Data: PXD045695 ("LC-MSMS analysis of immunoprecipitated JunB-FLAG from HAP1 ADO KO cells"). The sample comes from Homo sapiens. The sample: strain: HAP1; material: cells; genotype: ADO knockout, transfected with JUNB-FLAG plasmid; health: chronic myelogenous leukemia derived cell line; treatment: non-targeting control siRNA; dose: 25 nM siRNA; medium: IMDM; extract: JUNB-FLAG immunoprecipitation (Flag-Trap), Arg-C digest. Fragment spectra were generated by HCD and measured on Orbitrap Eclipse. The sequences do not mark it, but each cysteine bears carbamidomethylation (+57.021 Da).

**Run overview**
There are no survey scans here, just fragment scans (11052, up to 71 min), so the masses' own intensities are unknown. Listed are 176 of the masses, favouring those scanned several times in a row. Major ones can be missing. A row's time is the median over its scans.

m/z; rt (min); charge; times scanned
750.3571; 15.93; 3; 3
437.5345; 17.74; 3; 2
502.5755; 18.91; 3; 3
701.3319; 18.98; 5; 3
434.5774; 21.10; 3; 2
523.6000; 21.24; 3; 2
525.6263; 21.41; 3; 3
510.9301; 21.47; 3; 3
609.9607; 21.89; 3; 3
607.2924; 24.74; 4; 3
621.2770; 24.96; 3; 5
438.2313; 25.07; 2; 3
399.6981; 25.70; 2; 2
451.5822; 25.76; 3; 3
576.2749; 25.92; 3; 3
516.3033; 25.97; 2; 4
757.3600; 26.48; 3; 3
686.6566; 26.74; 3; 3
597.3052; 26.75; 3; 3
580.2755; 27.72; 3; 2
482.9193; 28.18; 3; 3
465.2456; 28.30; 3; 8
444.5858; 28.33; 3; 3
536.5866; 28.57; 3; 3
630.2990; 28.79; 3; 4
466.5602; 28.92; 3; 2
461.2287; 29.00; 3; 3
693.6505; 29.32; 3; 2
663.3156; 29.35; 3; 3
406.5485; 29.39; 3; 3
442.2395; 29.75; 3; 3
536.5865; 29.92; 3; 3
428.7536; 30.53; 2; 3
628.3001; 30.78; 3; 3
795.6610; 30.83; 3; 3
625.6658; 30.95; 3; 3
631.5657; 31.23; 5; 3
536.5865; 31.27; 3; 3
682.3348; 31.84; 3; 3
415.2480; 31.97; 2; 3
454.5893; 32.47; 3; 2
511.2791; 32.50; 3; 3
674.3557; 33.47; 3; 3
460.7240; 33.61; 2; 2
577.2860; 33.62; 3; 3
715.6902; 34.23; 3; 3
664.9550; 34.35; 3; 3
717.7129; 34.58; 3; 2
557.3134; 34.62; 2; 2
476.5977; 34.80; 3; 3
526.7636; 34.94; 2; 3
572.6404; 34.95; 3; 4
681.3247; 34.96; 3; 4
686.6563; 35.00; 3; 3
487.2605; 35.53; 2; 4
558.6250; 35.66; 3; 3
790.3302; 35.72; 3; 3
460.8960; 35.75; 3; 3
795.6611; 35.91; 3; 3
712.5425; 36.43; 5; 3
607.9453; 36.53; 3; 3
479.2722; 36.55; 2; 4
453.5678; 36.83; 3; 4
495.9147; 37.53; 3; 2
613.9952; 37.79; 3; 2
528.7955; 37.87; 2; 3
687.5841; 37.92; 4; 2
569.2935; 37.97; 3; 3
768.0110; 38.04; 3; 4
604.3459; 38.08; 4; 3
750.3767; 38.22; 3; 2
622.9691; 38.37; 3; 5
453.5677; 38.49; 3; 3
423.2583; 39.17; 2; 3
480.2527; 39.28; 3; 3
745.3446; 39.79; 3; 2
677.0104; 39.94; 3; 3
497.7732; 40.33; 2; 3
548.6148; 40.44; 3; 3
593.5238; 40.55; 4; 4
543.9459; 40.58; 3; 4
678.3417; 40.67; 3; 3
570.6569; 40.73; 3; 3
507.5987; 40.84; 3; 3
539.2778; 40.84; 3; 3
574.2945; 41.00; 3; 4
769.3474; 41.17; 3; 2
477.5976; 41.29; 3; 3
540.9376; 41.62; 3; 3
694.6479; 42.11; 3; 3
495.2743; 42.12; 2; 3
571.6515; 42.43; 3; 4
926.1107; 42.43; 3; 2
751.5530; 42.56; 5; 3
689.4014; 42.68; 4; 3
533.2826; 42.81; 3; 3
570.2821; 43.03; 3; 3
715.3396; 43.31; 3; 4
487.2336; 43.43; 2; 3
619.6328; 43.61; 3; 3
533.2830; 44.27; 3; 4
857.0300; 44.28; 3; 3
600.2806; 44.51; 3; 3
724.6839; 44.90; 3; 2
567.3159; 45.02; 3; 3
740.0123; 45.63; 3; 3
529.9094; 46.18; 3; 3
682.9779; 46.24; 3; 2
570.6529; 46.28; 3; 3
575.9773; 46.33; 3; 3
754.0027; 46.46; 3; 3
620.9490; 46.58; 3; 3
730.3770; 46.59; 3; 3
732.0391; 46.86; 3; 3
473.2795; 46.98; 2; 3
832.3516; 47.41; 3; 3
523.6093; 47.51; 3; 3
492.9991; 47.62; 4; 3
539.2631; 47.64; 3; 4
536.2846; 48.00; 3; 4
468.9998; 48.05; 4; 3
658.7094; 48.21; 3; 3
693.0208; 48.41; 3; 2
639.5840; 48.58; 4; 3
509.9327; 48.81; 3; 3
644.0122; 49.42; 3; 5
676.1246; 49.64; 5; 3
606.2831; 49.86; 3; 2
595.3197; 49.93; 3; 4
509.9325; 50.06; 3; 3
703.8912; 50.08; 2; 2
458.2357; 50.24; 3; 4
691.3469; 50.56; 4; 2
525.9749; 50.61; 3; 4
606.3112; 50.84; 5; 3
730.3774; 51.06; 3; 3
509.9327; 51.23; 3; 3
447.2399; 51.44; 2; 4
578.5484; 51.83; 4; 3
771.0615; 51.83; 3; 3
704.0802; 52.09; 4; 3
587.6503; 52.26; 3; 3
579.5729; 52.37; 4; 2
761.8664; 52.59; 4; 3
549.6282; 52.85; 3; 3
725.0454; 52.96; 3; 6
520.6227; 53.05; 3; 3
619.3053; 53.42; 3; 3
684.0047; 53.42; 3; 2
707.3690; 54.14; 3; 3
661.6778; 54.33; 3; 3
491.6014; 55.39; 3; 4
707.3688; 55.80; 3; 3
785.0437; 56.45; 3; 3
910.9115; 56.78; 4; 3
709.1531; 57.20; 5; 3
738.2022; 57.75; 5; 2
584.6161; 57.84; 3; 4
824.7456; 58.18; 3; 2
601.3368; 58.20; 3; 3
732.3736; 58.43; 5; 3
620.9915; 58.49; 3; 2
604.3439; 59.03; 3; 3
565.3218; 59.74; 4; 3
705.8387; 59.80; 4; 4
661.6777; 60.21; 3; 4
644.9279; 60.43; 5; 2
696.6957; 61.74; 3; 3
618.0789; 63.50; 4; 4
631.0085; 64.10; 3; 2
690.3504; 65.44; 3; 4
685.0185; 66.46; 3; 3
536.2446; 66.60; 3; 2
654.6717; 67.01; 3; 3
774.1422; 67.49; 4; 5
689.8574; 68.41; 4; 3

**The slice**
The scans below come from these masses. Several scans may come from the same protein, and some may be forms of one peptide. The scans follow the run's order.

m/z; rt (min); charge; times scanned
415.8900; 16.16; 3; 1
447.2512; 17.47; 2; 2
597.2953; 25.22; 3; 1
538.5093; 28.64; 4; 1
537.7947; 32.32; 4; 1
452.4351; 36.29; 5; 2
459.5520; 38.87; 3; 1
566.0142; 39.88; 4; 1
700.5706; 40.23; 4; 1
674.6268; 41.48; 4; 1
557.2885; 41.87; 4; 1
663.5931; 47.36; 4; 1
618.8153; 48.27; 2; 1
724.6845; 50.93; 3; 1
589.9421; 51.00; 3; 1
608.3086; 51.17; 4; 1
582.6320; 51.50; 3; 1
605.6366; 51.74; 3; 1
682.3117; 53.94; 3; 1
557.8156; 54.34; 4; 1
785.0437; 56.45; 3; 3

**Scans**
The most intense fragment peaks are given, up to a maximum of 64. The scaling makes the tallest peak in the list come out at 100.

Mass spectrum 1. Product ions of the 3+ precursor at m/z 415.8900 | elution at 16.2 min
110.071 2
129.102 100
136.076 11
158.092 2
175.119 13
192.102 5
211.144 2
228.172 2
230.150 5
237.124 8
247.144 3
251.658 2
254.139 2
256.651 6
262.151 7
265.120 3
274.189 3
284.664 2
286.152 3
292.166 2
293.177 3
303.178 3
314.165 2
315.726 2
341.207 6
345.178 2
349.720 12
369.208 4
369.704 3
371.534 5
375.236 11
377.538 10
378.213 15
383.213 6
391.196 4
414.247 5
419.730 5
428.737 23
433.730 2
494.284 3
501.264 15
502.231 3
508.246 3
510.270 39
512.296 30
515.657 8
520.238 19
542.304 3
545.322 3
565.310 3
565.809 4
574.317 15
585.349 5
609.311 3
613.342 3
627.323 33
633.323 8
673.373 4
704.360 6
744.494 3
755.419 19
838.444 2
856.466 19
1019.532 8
Leading candidate: REKQAIEESR
Assignment confidence: 0.90
Other contenders: n/a
Ions assigned: 520.238 y4+, 175.119 y1+, 633.323 y5+, 262.151 y2+, 704.360 y6+, 414.247 b3+, 419.730 b7-NH3++, 585.349 a5+, 391.196 y3+, 542.304 b4+, 613.342 b5+, 502.231 y4-H2O+, 286.152 b2+, 158.092 y1-NH3+, 838.444 b7-NH3+
Looks chimeric with: VKYTKDHTVR (3+, m/z 416.24): 228.172 b2+, 274.189 y2+, 375.236 y3+, 512.296 y4+, 627.323 y5+, 755.419 y6+, 856.466 y7+, 1019.532 y8+

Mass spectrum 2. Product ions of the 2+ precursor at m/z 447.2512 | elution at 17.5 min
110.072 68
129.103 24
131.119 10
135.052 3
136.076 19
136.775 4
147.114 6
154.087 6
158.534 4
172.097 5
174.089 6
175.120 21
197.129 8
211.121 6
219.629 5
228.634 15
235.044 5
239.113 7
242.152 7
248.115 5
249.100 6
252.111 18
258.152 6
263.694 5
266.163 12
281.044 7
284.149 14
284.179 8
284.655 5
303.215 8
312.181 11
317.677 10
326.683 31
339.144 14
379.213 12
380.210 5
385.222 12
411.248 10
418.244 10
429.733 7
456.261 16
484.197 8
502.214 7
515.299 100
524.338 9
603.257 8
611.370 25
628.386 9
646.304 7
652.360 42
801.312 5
Leading candidate: LQHPSGVR
Assignment confidence: 0.95
Other contenders: n/a
Ions assigned: 515.299 y5+, 110.072 imm H, 652.360 y6+, 326.683 y6++, 175.120 y1+, 379.213 b3+, 418.244 y4+, 317.677 y6-H2O++, 242.152 b2+, 258.152 y5++

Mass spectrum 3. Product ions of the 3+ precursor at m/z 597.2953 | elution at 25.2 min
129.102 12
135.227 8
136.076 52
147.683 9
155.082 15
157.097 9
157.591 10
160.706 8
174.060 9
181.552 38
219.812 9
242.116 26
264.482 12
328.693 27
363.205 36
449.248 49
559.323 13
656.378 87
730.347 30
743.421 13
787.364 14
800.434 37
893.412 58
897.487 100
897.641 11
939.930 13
Leading candidate: SPKSQDSYPGSPSLSPR
Assignment confidence: 0.90
Other contenders: n/a
Ions assigned: 897.487 y9+, 656.378 y6+, 893.412 b8+, 136.076 imm Y, 449.248 y9++, 800.434 y8+, 363.205 y7-H2O++, 730.347 b7+, 328.693 y6++, 242.116 int(PGS), 155.082 int(PG), 743.421 y7+, 559.323 y5+, 157.097 b3++

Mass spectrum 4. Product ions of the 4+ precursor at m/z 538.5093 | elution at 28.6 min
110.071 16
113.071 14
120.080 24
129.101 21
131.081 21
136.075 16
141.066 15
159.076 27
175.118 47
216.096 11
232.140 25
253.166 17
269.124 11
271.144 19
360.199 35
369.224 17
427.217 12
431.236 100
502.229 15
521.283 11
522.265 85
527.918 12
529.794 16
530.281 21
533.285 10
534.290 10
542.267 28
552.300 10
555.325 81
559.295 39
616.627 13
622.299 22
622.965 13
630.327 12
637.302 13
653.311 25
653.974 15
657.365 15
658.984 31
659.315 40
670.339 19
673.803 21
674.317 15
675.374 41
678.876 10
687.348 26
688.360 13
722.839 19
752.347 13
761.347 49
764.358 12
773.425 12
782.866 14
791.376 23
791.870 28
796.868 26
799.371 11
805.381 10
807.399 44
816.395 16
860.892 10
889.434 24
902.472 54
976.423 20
Leading candidate: GTQSPVHALHFCEGAQAQGR
Assignment confidence: 0.99
Other contenders: n/a
Ions assigned: 431.236 y4+, 761.347 b14++, 175.118 y1+, 659.315 b12-H2O++, 559.295 y5+, 360.199 y3+, 791.870 y14++ 13C, 542.267 y5-NH3+, 159.076 b2+, 687.348 y7+, 796.868 b15++, 232.140 y2+, 889.434 y16++, 120.080 imm F, 791.376 y14++, 622.299 y17+++, 131.081 a2+, 976.423 y9+, 722.839 y13++, 110.071 imm H, 816.395 y8+, 141.066 b2-H2O+, 782.866 y14-NH3++, 752.347 b14-H2O++, 527.918 y14+++, 630.327 y6+, 269.124 b3-H2O+, 216.096 int(QS), 799.371 y8-NH3+, 860.892 b16++

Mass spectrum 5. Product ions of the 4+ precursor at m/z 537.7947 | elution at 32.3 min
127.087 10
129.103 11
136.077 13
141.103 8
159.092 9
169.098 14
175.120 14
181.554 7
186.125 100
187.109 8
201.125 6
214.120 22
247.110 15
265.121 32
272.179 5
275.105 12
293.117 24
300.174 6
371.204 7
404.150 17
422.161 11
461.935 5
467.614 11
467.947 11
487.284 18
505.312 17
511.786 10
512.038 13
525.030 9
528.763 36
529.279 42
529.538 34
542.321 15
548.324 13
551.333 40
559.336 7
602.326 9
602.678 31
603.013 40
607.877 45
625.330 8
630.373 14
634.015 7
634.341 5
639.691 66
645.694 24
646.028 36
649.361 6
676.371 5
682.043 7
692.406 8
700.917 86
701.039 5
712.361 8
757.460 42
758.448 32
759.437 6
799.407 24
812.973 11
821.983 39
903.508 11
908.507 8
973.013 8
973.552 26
Leading candidate: NVEYEIWLKSKQAQQKR
Assignment confidence: 0.99
Other contenders: n/a
Ions assigned: 186.125 a2+, 700.917 y11++, 607.877 y10++, 757.460 y12++, 603.013 y14+++ 13C, 551.333 y9++, 821.983 y13++, 646.028 y15+++ 13C, 265.121 int(EY-CO), 602.678 y14+++, 973.552 y8+, 645.694 y15+++, 293.117 int(EY), 214.120 b2+, 487.284 y8++, 505.312 y12+++, 404.150 int(EYE-H2O), 542.321 y9-H2O++, 175.120 y1+, 630.373 y5+, 548.324 y13+++, 136.077 imm Y, 275.105 int(EY-H2O), 467.947 y11+++ 13C, 467.614 y11+++, 903.508 y14++, 422.161 int(EYE), 812.973 y13-H2O++, 159.092 imm W, 692.406 y11-NH3++, 371.204 y6-NH3++, 559.336 y4+, 300.174 int(IW), 272.179 int(IW-CO)

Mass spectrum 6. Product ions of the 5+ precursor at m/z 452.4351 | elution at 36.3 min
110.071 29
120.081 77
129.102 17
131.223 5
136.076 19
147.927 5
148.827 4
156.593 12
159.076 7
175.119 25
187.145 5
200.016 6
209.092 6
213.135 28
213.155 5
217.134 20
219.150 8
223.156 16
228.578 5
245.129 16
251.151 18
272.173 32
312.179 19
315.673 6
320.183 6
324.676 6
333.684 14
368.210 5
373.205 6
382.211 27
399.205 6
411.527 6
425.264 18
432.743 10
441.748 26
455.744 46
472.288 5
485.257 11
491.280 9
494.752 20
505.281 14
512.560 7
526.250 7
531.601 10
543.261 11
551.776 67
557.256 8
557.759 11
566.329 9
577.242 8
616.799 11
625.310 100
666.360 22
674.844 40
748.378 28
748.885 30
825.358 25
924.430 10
Leading candidate: HIKTGEPFVFNYREDLHR
Assignment confidence: 0.99
Other contenders: n/a
Ions assigned: 625.310 y9++, 120.081 imm F, 551.776 y8++, 455.744 b8++, 674.844 y10++, 748.885 y11++ 13C, 110.071 imm H, 748.378 y11++, 213.135 y3++, 382.211 b7++, 175.119 y1+, 666.360 b6+, 217.134 int(PF-CO), 494.752 y7++, 312.179 y2+, 136.076 imm Y, 425.264 y3+, 251.151 b2+, 245.129 int(PF), 223.156 a2+, 333.684 b6++, 505.281 b9++, 156.593 y2++, 616.799 y9-NH3++, 543.261 y8-NH3++, 531.601 y12+++, 159.076 int(TG), 324.676 b6-H2O++, 373.205 b7-H2O++

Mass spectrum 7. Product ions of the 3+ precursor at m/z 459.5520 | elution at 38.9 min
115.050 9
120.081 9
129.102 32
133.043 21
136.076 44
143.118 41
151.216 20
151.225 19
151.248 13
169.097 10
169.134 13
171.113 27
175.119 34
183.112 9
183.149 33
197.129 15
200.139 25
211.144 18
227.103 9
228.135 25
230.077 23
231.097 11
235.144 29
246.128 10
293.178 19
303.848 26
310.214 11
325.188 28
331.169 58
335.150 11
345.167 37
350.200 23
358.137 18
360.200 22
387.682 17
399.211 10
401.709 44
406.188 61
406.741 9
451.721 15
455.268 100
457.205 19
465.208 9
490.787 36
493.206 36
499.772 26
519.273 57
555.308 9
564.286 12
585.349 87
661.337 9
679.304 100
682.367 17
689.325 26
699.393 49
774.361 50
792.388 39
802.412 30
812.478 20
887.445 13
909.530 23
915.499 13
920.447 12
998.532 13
Leading candidate: GGDAGVQICLACR
Assignment confidence: 0.99
Other contenders: n/a
Ions assigned: 679.304 y5+, 406.188 y3+, 519.273 y4+, 792.388 y6+, 175.119 y1+, 228.135 int(AGV), 230.077 b3+, 133.043 imm C(cam), 457.205 b6+, 358.137 b5+, 920.447 y7+, 335.150 y2+, 115.050 b2+
Looks chimeric with: VAPEEHPVLLTEAPLNPKANR (5+, m/z 459.85): 171.113 b2+, 360.200 y3+, 585.349 y5+, 699.393 y6+, 812.478 y7+, 909.530 y8+

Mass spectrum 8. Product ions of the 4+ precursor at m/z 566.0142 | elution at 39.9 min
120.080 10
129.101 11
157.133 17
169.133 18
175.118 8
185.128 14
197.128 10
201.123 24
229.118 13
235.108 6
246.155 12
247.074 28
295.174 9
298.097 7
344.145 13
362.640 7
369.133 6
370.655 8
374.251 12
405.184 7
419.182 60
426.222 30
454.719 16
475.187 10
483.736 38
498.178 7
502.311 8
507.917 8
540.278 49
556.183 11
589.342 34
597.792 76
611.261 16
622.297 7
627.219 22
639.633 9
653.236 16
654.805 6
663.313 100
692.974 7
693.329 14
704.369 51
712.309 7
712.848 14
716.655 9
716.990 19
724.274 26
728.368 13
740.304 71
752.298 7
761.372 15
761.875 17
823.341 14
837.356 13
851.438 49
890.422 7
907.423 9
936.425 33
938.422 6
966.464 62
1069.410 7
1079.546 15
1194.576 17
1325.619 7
Leading candidate: IACHEEPVMDLDFDSQKAR
Assignment confidence: 0.99
Other contenders: n/a
Ions assigned: 663.313 y11++, 597.792 y10++, 740.304 b6+, 966.464 y8+, 419.182 b7++, 704.369 y6+, 851.438 y7+, 540.278 y9++, 483.736 y8++, 589.342 y5+, 936.425 b8+, 426.222 y7++, 247.074 int(MD), 201.123 int(DL-CO), 716.990 y18+++ 13C, 169.133 int(PV-CO), 761.875 y13++ 13C, 1194.576 y10+, 157.133 a2+, 611.261 b5+, 1079.546 y9+, 761.372 y13++, 185.128 b2+, 712.848 y12++, 344.145 int(DLD), 229.118 int(DL), 837.356 b7+, 246.155 y2+, 374.251 y3+, 556.183 int(CHEE), 197.128 int(PV), 475.187 int(MDLD), 120.080 imm F, 639.633 y16+++, 716.655 y18+++, 295.174 y5++, 370.655 b6++, 502.311 y4+, 175.118 y1+, 507.917 y13+++, 692.974 y17+++, 1325.619 y11+, 890.422 y15++, 298.097 int(CH), 712.309 a6+, 498.178 int(ACHE), 654.805 y11-NH3++, 369.133 int(ACH)

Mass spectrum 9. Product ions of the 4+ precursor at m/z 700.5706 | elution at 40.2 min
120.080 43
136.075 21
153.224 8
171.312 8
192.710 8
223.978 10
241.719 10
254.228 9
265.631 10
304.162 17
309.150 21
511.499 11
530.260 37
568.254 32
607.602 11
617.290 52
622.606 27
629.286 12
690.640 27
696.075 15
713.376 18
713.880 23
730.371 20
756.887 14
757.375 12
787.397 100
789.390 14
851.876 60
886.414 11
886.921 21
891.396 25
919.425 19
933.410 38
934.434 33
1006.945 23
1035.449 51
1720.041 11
Leading candidate: ERVEDFDHTSRESNYFGLSPEER
Assignment confidence: 0.90
Other contenders: n/a
Ions assigned: 787.397 y7+, 851.876 b14++, 617.290 y5+, 1035.449 b17++, 120.080 imm F, 933.410 b15++, 530.260 y4+, 568.254 b14+++, 622.606 b15+++, 690.640 b17+++, 891.396 b7+, 1006.945 b16++, 136.075 imm Y, 886.921 y15++ 13C, 309.150 y5++, 730.371 y6+, 304.162 y2+, 696.075 p-H2O++++, 629.286 b5+, 886.414 y15++, 265.631 y4++

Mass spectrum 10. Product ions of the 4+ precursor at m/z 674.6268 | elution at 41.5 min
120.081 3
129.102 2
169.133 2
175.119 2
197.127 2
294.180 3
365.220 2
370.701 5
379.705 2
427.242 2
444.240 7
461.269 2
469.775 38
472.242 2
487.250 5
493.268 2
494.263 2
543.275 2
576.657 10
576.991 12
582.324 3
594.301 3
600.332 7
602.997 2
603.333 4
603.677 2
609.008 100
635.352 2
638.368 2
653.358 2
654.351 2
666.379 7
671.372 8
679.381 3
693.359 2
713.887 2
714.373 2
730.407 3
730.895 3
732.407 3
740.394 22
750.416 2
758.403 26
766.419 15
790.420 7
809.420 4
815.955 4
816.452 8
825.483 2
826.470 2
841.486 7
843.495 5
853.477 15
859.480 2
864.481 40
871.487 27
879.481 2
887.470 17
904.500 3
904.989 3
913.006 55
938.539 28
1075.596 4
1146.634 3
Leading candidate: KADTALASIPPVAEGKAHPPTQILNR
Assignment confidence: 0.99
Other contenders: n/a
Ions assigned: 609.008 y17+++, 913.006 y17++, 864.481 y16++, 469.775 y8++, 938.539 y8+, 871.487 b9+, 758.403 b8+, 740.394 b8-H2O+, 853.477 b9-H2O+, 766.419 y14++, 576.991 y16+++ 13C, 576.657 y16+++, 671.372 b7+, 816.452 y15++ 13C, 841.486 y7+, 600.332 b6+, 666.379 y12++, 487.250 b5+, 843.495 a9+, 370.701 b8-H2O++, 1075.596 y9+, 815.955 y15++, 904.500 y17-NH3++, 1146.634 y10+, 730.895 y13++, 582.324 b6-H2O+, 294.180 int(PPV), 730.407 a8+, 427.242 b9-H2O++, 494.263 int(PPVAE), 175.119 y1+, 379.705 b8++, 653.358 b7-H2O+, 365.220 int(PPVA), 654.351 b7-NH3+, 879.481 b18++, 169.133 int(PV-CO), 197.127 int(PV)

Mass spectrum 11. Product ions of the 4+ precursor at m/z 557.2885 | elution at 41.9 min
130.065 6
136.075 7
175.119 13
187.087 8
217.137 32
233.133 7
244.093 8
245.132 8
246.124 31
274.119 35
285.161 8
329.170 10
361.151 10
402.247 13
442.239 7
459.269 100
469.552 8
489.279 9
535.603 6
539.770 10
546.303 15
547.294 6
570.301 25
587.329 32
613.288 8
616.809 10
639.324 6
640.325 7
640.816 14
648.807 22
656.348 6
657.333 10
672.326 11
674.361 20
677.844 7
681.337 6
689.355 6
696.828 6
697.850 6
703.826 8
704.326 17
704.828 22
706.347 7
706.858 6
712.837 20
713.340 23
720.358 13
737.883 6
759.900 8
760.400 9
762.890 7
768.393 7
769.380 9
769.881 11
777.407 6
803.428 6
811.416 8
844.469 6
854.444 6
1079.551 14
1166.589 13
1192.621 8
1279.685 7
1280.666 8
Leading candidate: SWSPKDKYNYIGLSQGNLR
Assignment confidence: 0.99
Other contenders: n/a
Ions assigned: 459.269 y4+, 274.119 b2+, 587.329 y5+, 246.124 a2+, 570.301 y5-NH3+, 674.361 y6+, 402.247 y3+, 720.358 b12++, 175.119 y1+, 657.333 y6-NH3+, 329.170 y6-NH3++, 361.151 b3+, 811.416 b7-H2O+, 768.393 b13-NH3++, 442.239 y4-NH3+, 136.075 imm Y, 844.469 y8+, 656.348 y6-H2O+

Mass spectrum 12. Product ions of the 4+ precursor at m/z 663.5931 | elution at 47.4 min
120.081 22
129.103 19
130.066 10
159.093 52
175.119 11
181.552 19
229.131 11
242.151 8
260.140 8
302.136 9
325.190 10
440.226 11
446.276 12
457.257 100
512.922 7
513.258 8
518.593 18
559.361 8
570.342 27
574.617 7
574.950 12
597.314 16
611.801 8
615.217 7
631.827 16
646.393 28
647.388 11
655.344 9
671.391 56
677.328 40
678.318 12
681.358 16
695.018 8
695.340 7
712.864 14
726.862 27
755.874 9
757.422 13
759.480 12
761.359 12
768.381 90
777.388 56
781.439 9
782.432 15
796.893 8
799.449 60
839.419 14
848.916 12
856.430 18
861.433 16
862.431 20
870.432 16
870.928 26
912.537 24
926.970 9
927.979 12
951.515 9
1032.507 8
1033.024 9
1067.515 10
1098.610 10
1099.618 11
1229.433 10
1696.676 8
Leading candidate: RAVTTLDGHGGQCVTWLQTLPQGR
Assignment confidence: 0.99
Other contenders: n/a
Ions assigned: 457.257 y4+, 768.381 b15-H2O++, 799.449 y7+, 777.388 b15++, 671.391 y6+, 159.093 imm W, 677.328 b13++, 570.342 y5+, 726.862 b14++, 870.928 b16++ 13C, 912.537 y8+, 518.593 b15+++, 597.314 b12++, 870.432 b16++, 782.432 y7-NH3+, 757.422 b7+, 440.226 y4-NH3+, 229.131 y4++, 175.119 y1+, 1099.618 y9+ 13C, 1098.610 y9+, 781.439 y7-H2O+, 951.515 b9+, 926.970 b17++, 242.151 int(LQ)

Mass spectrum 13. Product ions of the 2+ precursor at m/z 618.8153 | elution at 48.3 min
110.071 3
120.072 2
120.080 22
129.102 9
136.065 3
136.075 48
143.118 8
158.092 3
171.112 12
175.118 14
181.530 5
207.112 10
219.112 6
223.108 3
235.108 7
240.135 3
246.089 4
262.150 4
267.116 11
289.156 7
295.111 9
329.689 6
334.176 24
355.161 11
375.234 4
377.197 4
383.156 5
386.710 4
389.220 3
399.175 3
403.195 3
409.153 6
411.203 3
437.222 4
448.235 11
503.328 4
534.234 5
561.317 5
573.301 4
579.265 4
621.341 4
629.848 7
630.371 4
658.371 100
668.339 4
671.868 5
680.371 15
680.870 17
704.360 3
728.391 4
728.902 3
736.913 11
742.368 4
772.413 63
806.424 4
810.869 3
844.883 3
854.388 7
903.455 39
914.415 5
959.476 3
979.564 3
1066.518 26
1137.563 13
Leading candidate: VAYMNPIAMAR
Assignment confidence: 0.99
Other contenders: n/a
Ions assigned: 658.371 y6+, 772.413 y7+, 136.075 imm Y, 903.455 y8+, 1066.518 y9+, 334.176 b3+, 175.118 y1+, 1137.563 y10+, 171.112 b2+, 448.235 y4+, 267.116 int(YM-CO), 207.112 int(AY-CO), 295.111 int(YM), 143.118 a2+, 235.108 int(AY), 409.153 int(YMN), 329.689 y6++, 561.317 y5+, 246.089 int(MN), 386.710 y7++, 377.197 y3+, 579.265 b5+, 158.092 y1-NH3+

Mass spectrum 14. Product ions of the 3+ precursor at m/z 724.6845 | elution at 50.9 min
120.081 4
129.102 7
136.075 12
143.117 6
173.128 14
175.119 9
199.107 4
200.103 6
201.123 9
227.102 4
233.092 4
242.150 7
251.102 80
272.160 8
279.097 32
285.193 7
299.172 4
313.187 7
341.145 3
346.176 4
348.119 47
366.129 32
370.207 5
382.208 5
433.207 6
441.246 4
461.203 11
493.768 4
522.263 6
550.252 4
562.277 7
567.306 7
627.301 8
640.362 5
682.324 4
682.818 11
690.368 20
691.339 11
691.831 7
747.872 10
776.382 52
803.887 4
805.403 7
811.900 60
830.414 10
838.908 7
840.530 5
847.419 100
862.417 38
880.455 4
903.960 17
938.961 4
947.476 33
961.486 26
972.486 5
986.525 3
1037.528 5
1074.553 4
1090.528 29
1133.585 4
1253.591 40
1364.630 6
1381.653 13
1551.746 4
Leading candidate: DYSIAAGLQYEVGDKCQVR
Assignment confidence: 0.99
Other contenders: n/a
Ions assigned: 847.419 y15++, 251.102 a2+, 811.900 y14++, 776.382 y13++, 348.119 b3-H2O+, 1253.591 y10+, 862.417 y7+, 947.476 y17++, 366.129 b3+, 279.097 b2+, 1090.528 y9+, 961.486 y8+, 690.368 y5+, 903.960 y16++, 173.128 int(SI-CO), 1381.653 y11+, 136.075 imm Y, 682.818 y11-NH3++, 461.203 b4-H2O+, 747.872 y12++, 201.123 int(SI), 175.119 y1+, 627.301 y10++, 272.160 int(SIA), 838.908 y15-NH3++, 805.403 y6+, 313.187 int(IAAG), 562.277 y4+, 242.150 int(LQ), 200.103 int(AAG), 1364.630 y11-NH3+, 370.207 int(AGLQ), 682.324 y11-H2O++, 299.172 int(GLQ), 550.252 b5+, 938.961 y17-NH3++, 1551.746 y13+

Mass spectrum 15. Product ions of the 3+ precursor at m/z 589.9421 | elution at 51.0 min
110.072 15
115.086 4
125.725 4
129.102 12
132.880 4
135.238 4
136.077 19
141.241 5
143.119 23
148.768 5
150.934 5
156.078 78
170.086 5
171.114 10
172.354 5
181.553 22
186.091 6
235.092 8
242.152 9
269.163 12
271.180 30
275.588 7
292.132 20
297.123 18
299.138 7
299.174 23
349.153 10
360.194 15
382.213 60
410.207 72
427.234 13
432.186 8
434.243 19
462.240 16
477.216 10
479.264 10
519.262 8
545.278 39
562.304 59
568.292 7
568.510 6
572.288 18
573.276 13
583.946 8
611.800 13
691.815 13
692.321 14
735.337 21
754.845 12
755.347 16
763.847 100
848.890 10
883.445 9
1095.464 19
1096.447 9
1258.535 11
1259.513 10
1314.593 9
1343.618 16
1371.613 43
Leading candidate: AGLGSCSFARVDDYLH
Assignment confidence: 0.90
Other contenders: n/a
Ions assigned: 763.847 y13++, 156.078 y1+, 271.180 a4+, 299.174 b4+, 735.337 y12++, 136.077 imm Y, 755.347 y13-H2O++ 13C, 110.072 imm H, 692.321 y11++ 13C, 691.815 y11++, 611.800 y10++, 269.163 y2+, 754.845 y13-H2O++, 848.890 y15++, 242.152 b3+, 583.946 p-H2O+++, 568.292 y9++

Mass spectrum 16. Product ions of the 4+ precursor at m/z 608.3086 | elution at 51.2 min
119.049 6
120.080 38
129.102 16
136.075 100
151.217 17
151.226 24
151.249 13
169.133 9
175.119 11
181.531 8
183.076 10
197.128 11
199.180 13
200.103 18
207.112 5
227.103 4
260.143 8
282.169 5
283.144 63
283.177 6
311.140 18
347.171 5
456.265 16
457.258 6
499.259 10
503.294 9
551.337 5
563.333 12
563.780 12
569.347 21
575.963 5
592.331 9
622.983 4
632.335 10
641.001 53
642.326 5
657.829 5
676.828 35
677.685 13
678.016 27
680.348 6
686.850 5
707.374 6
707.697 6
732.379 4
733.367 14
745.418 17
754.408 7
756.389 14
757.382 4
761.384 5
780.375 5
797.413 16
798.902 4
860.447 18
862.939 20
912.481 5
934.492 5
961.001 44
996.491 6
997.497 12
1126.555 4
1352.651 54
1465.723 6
Leading candidate: YFAQPVMKIPEEHDLESQIR
Assignment confidence: 0.99
Other contenders: n/a
Ions assigned: 136.075 imm Y, 283.144 a2+, 1352.651 y11+, 641.001 y16+++, 961.001 y16++, 120.080 imm F, 676.828 y11++, 569.347 int(PVMKI), 862.939 y14++, 200.103 int(AQ), 311.140 b2+, 860.447 y7+, 745.418 y6+, 797.413 y13++, 456.265 int(PVMK), 733.367 y12++, 756.389 y19+++, 563.780 y9++, 997.497 y8+, 175.119 y1+, 197.128 int(PV), 499.259 y8++, 632.335 y5+, 503.294 y4+, 169.133 int(PV-CO), 260.143 int(MK), 1465.723 y12+, 707.374 y18+++, 347.171 int(FAQ), 912.481 y15++, 227.103 int(PE), 1126.555 y9+

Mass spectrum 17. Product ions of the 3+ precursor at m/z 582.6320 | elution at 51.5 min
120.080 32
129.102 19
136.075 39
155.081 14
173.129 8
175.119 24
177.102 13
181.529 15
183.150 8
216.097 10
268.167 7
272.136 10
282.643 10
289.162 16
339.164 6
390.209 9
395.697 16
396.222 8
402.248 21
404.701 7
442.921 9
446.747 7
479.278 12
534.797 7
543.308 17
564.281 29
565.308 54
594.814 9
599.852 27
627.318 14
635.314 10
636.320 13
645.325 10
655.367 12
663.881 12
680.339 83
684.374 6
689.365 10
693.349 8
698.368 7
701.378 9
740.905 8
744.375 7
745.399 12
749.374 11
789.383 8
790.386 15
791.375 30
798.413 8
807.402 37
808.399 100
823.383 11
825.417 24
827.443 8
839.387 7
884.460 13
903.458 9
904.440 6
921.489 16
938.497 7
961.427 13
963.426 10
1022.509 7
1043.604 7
Leading candidate: GPIQSSGPTIQDYLNR
Assignment confidence: 0.90
Other contenders: n/a
Ions assigned: 808.399 y6+, 680.339 y5+, 565.308 y4+, 136.075 imm Y, 807.402 b9-H2O+, 791.375 y6-NH3+, 825.417 b9+, 175.119 y1+, 402.248 y3+, 921.489 y7+, 289.162 y2+, 395.697 y6-H2O++, 790.386 y6-H2O+, 627.318 b7+, 155.081 b2+, 216.097 int(QS), 272.136 y2-NH3+, 903.458 y7-H2O+, 396.222 b4+, 938.497 b10+, 1022.509 y8+, 404.701 y6++, 268.167 b3+, 904.440 y7-NH3+

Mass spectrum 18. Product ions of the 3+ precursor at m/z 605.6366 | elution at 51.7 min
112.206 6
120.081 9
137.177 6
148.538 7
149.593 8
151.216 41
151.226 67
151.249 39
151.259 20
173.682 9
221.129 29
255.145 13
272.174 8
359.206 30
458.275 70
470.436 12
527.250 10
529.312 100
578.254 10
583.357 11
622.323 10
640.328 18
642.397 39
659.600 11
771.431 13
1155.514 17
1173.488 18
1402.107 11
Leading candidate: TPQEAIMDGTEIAVSPR
Assignment confidence: 0.99
Other contenders: n/a
Ions assigned: 529.312 y5+, 458.275 y4+, 642.397 y6+, 359.206 y3+, 221.129 y4-NH3++, 640.328 b6+, 1155.514 b11-H2O+, 771.431 y7+, 255.145 y2-NH3+, 527.250 b5+, 622.323 b6-H2O+, 272.174 y2+

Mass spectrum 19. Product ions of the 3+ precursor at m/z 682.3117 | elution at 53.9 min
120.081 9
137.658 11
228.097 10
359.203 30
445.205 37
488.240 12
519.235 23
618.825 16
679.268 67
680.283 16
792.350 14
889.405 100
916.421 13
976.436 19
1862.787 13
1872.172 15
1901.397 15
Leading candidate: GTSFLNAYTNSPICCPSR
Assignment confidence: 0.90
Other contenders: n/a
Ions assigned: 889.405 y7+, 679.268 y5+, 445.205 y7++, 359.203 y3+, 519.235 y4+, 976.436 y8+, 792.350 y6+, 228.097 b3-H2O+, 120.081 imm F

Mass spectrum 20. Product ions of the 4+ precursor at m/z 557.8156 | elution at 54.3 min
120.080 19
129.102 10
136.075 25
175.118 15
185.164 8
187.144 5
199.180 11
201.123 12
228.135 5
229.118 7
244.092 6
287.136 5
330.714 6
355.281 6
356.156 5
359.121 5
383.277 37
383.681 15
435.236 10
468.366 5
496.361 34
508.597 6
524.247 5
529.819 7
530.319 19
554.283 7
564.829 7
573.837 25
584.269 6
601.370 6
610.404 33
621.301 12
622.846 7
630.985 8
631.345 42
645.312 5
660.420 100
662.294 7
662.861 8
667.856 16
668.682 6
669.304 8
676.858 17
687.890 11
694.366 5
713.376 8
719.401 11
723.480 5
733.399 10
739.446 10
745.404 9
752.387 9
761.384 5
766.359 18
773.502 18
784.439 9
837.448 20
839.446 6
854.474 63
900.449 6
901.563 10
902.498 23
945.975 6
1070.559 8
Leading candidate: RLIINEDLDSGTQIPFIKR
Assignment confidence: 0.99
Other contenders: n/a
Ions assigned: 660.420 y5+, 854.474 b7+, 631.345 y11++, 383.277 b3+, 496.361 b4+, 610.404 b5+, 573.837 y10++, 837.448 b7-NH3+, 120.080 imm F, 530.319 y9++, 773.502 y6+, 175.118 y1+, 201.123 int(DL-CO), 687.890 y12++, 901.563 y7+, 739.446 b6+, 745.404 y13++, 229.118 int(DL), 564.829 y10-H2O++, 355.281 a3+, 244.092 int(NE), 330.714 y5++, 359.121 int(NED), 287.136 int(GTQ), 228.135 int(IN), 468.366 a4+

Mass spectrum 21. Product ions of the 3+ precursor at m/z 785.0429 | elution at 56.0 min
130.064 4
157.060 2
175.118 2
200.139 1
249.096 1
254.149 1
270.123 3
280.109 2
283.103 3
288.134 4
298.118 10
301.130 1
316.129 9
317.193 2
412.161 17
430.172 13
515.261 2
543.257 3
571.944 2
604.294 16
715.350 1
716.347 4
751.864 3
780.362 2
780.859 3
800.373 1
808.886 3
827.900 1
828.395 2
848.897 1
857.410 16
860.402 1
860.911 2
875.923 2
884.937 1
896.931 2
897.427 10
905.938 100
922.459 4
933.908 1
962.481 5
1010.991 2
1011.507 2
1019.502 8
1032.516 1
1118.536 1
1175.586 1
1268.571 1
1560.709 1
Leading candidate: EWNLPPNAPACMERQLEAAR
Assignment confidence: 0.99
Other contenders: n/a
Ions assigned: 905.938 y16++, 412.161 b3-H2O+, 857.410 y15++, 430.172 b3+, 298.118 b2-H2O+, 897.427 y16-NH3++, 316.129 b2+, 1019.502 b9+, 962.481 y17++, 716.347 y12++, 288.134 a2+, 751.864 y13++, 543.257 b4+, 808.886 y14++, 175.118 y1+, 515.261 a4+, 317.193 y3+, 896.931 y16-H2O++, 1010.991 y18-NH3++, 301.130 int(WN), 800.373 y14-NH3++, 848.897 y15-NH3++

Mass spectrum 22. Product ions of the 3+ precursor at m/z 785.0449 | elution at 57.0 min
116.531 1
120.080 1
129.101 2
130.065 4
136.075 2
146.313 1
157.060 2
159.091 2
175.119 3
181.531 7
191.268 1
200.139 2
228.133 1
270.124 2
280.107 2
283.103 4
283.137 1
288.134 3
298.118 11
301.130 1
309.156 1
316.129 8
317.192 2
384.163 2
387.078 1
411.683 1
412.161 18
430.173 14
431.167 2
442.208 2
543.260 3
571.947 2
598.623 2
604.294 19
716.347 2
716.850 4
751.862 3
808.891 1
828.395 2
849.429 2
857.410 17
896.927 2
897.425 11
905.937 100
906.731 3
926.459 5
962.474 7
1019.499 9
Same precursor as scan 21. The peaks in common include that scan's y1+, y3+, y12++, y13++, y14++, y15++, y16++ and y17++.
Leading candidate: EWNLPPNAPACMERQLEAAR
Assignment confidence: 0.99
Other contenders: n/a
Ions assigned: 905.937 y16++, 412.161 b3-H2O+, 857.410 y15++, 430.173 b3+, 298.118 b2-H2O+, 897.425 y16-NH3++, 1019.499 b9+, 316.129 b2+, 962.474 y17++, 288.134 a2+, 543.260 b4+, 175.119 y1+, 751.862 y13++, 896.927 y16-H2O++, 317.192 y3+, 200.139 int(NL-CO), 716.347 y12++, 159.091 imm W, 808.891 y14++, 309.156 int(PPN), 301.130 int(WN), 228.133 int(NL), 283.137 int(PNA)

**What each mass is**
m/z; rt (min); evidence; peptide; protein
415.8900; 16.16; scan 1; REKQAIEESR; OTUD4
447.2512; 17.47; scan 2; LQHPSGVR; OTUD4
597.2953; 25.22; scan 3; SPKSQDSYPGSPSLSPR; RANBP10
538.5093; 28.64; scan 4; GTQSPVHALHFCEGAQAQGR; GNB1L
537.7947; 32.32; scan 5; NVEYEIWLKSKQAQQKR; OTUD4
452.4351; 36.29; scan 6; HIKTGEPFVFNYREDLHR; ARB2A
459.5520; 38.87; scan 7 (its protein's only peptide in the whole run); GGDAGVQICLACR; DKK1 (rests on one peptide)
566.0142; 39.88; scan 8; IACHEEPVMDLDFDSQKAR; GNB1L
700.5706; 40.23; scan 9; ERVEDFDHTSRESNYFGLSPEER; OTUD4
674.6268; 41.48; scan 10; KADTALASIPPVAEGKAHPPTQILNR; OTUD4
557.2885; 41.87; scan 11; SWSPKDKYNYIGLSQGNLR; RANBP10
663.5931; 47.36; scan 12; RAVTTLDGHGGQCVTWLQTLPQGR; GNB1L
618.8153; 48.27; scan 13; VAYMNPIAMAR; FAM133A (or a close relative)
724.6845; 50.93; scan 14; DYSIAAGLQYEVGDKCQVR; OTUD4
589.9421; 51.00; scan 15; AGLGSCSFARVDDYLH; RANBP10
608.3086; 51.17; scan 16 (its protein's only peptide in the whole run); YFAQPVMKIPEEHDLESQIR; RPTOR (rests on one peptide)
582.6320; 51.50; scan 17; GPIQSSGPTIQDYLNR; -
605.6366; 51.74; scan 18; TPQEAIMDGTEIAVSPR; RING1
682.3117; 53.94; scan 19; GTSFLNAYTNSPICCPSR; ARSK
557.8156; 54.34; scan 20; RLIINEDLDSGTQIPFIKR; ARB2A
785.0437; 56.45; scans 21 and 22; EWNLPPNAPACMERQLEAAR; WDR77

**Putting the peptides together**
- Scans 1, 2, 5, 9, 10 and 14: 6 peptides of OTU domain-containing protein 4 (OTUD4, Q01804). These scans cover residues 258-293, 381-388, 425-457 and 945-970 of its 1114 residues.
- Scans 3, 11 and 15: 3 peptides of Ran-binding protein 10 (RANBP10, Q6VN20). These scans cover residues 56-74, 355-371 and 605-620 of its 620 residues.
- Scans 4, 8 and 12: 3 peptides of Guanine nucleotide-binding protein subunit beta-like protein 1 (GNB1L, Q9BYB4). These scans cover residues 18-37, 58-81 and 204-222 of its 327 residues.
- Scans 6 and 20: 2 peptides of Cotranscriptional regulator ARB2A (ARB2A, Q8WUF8). These scans cover residues 75-92 and 168-186 of its 416 residues.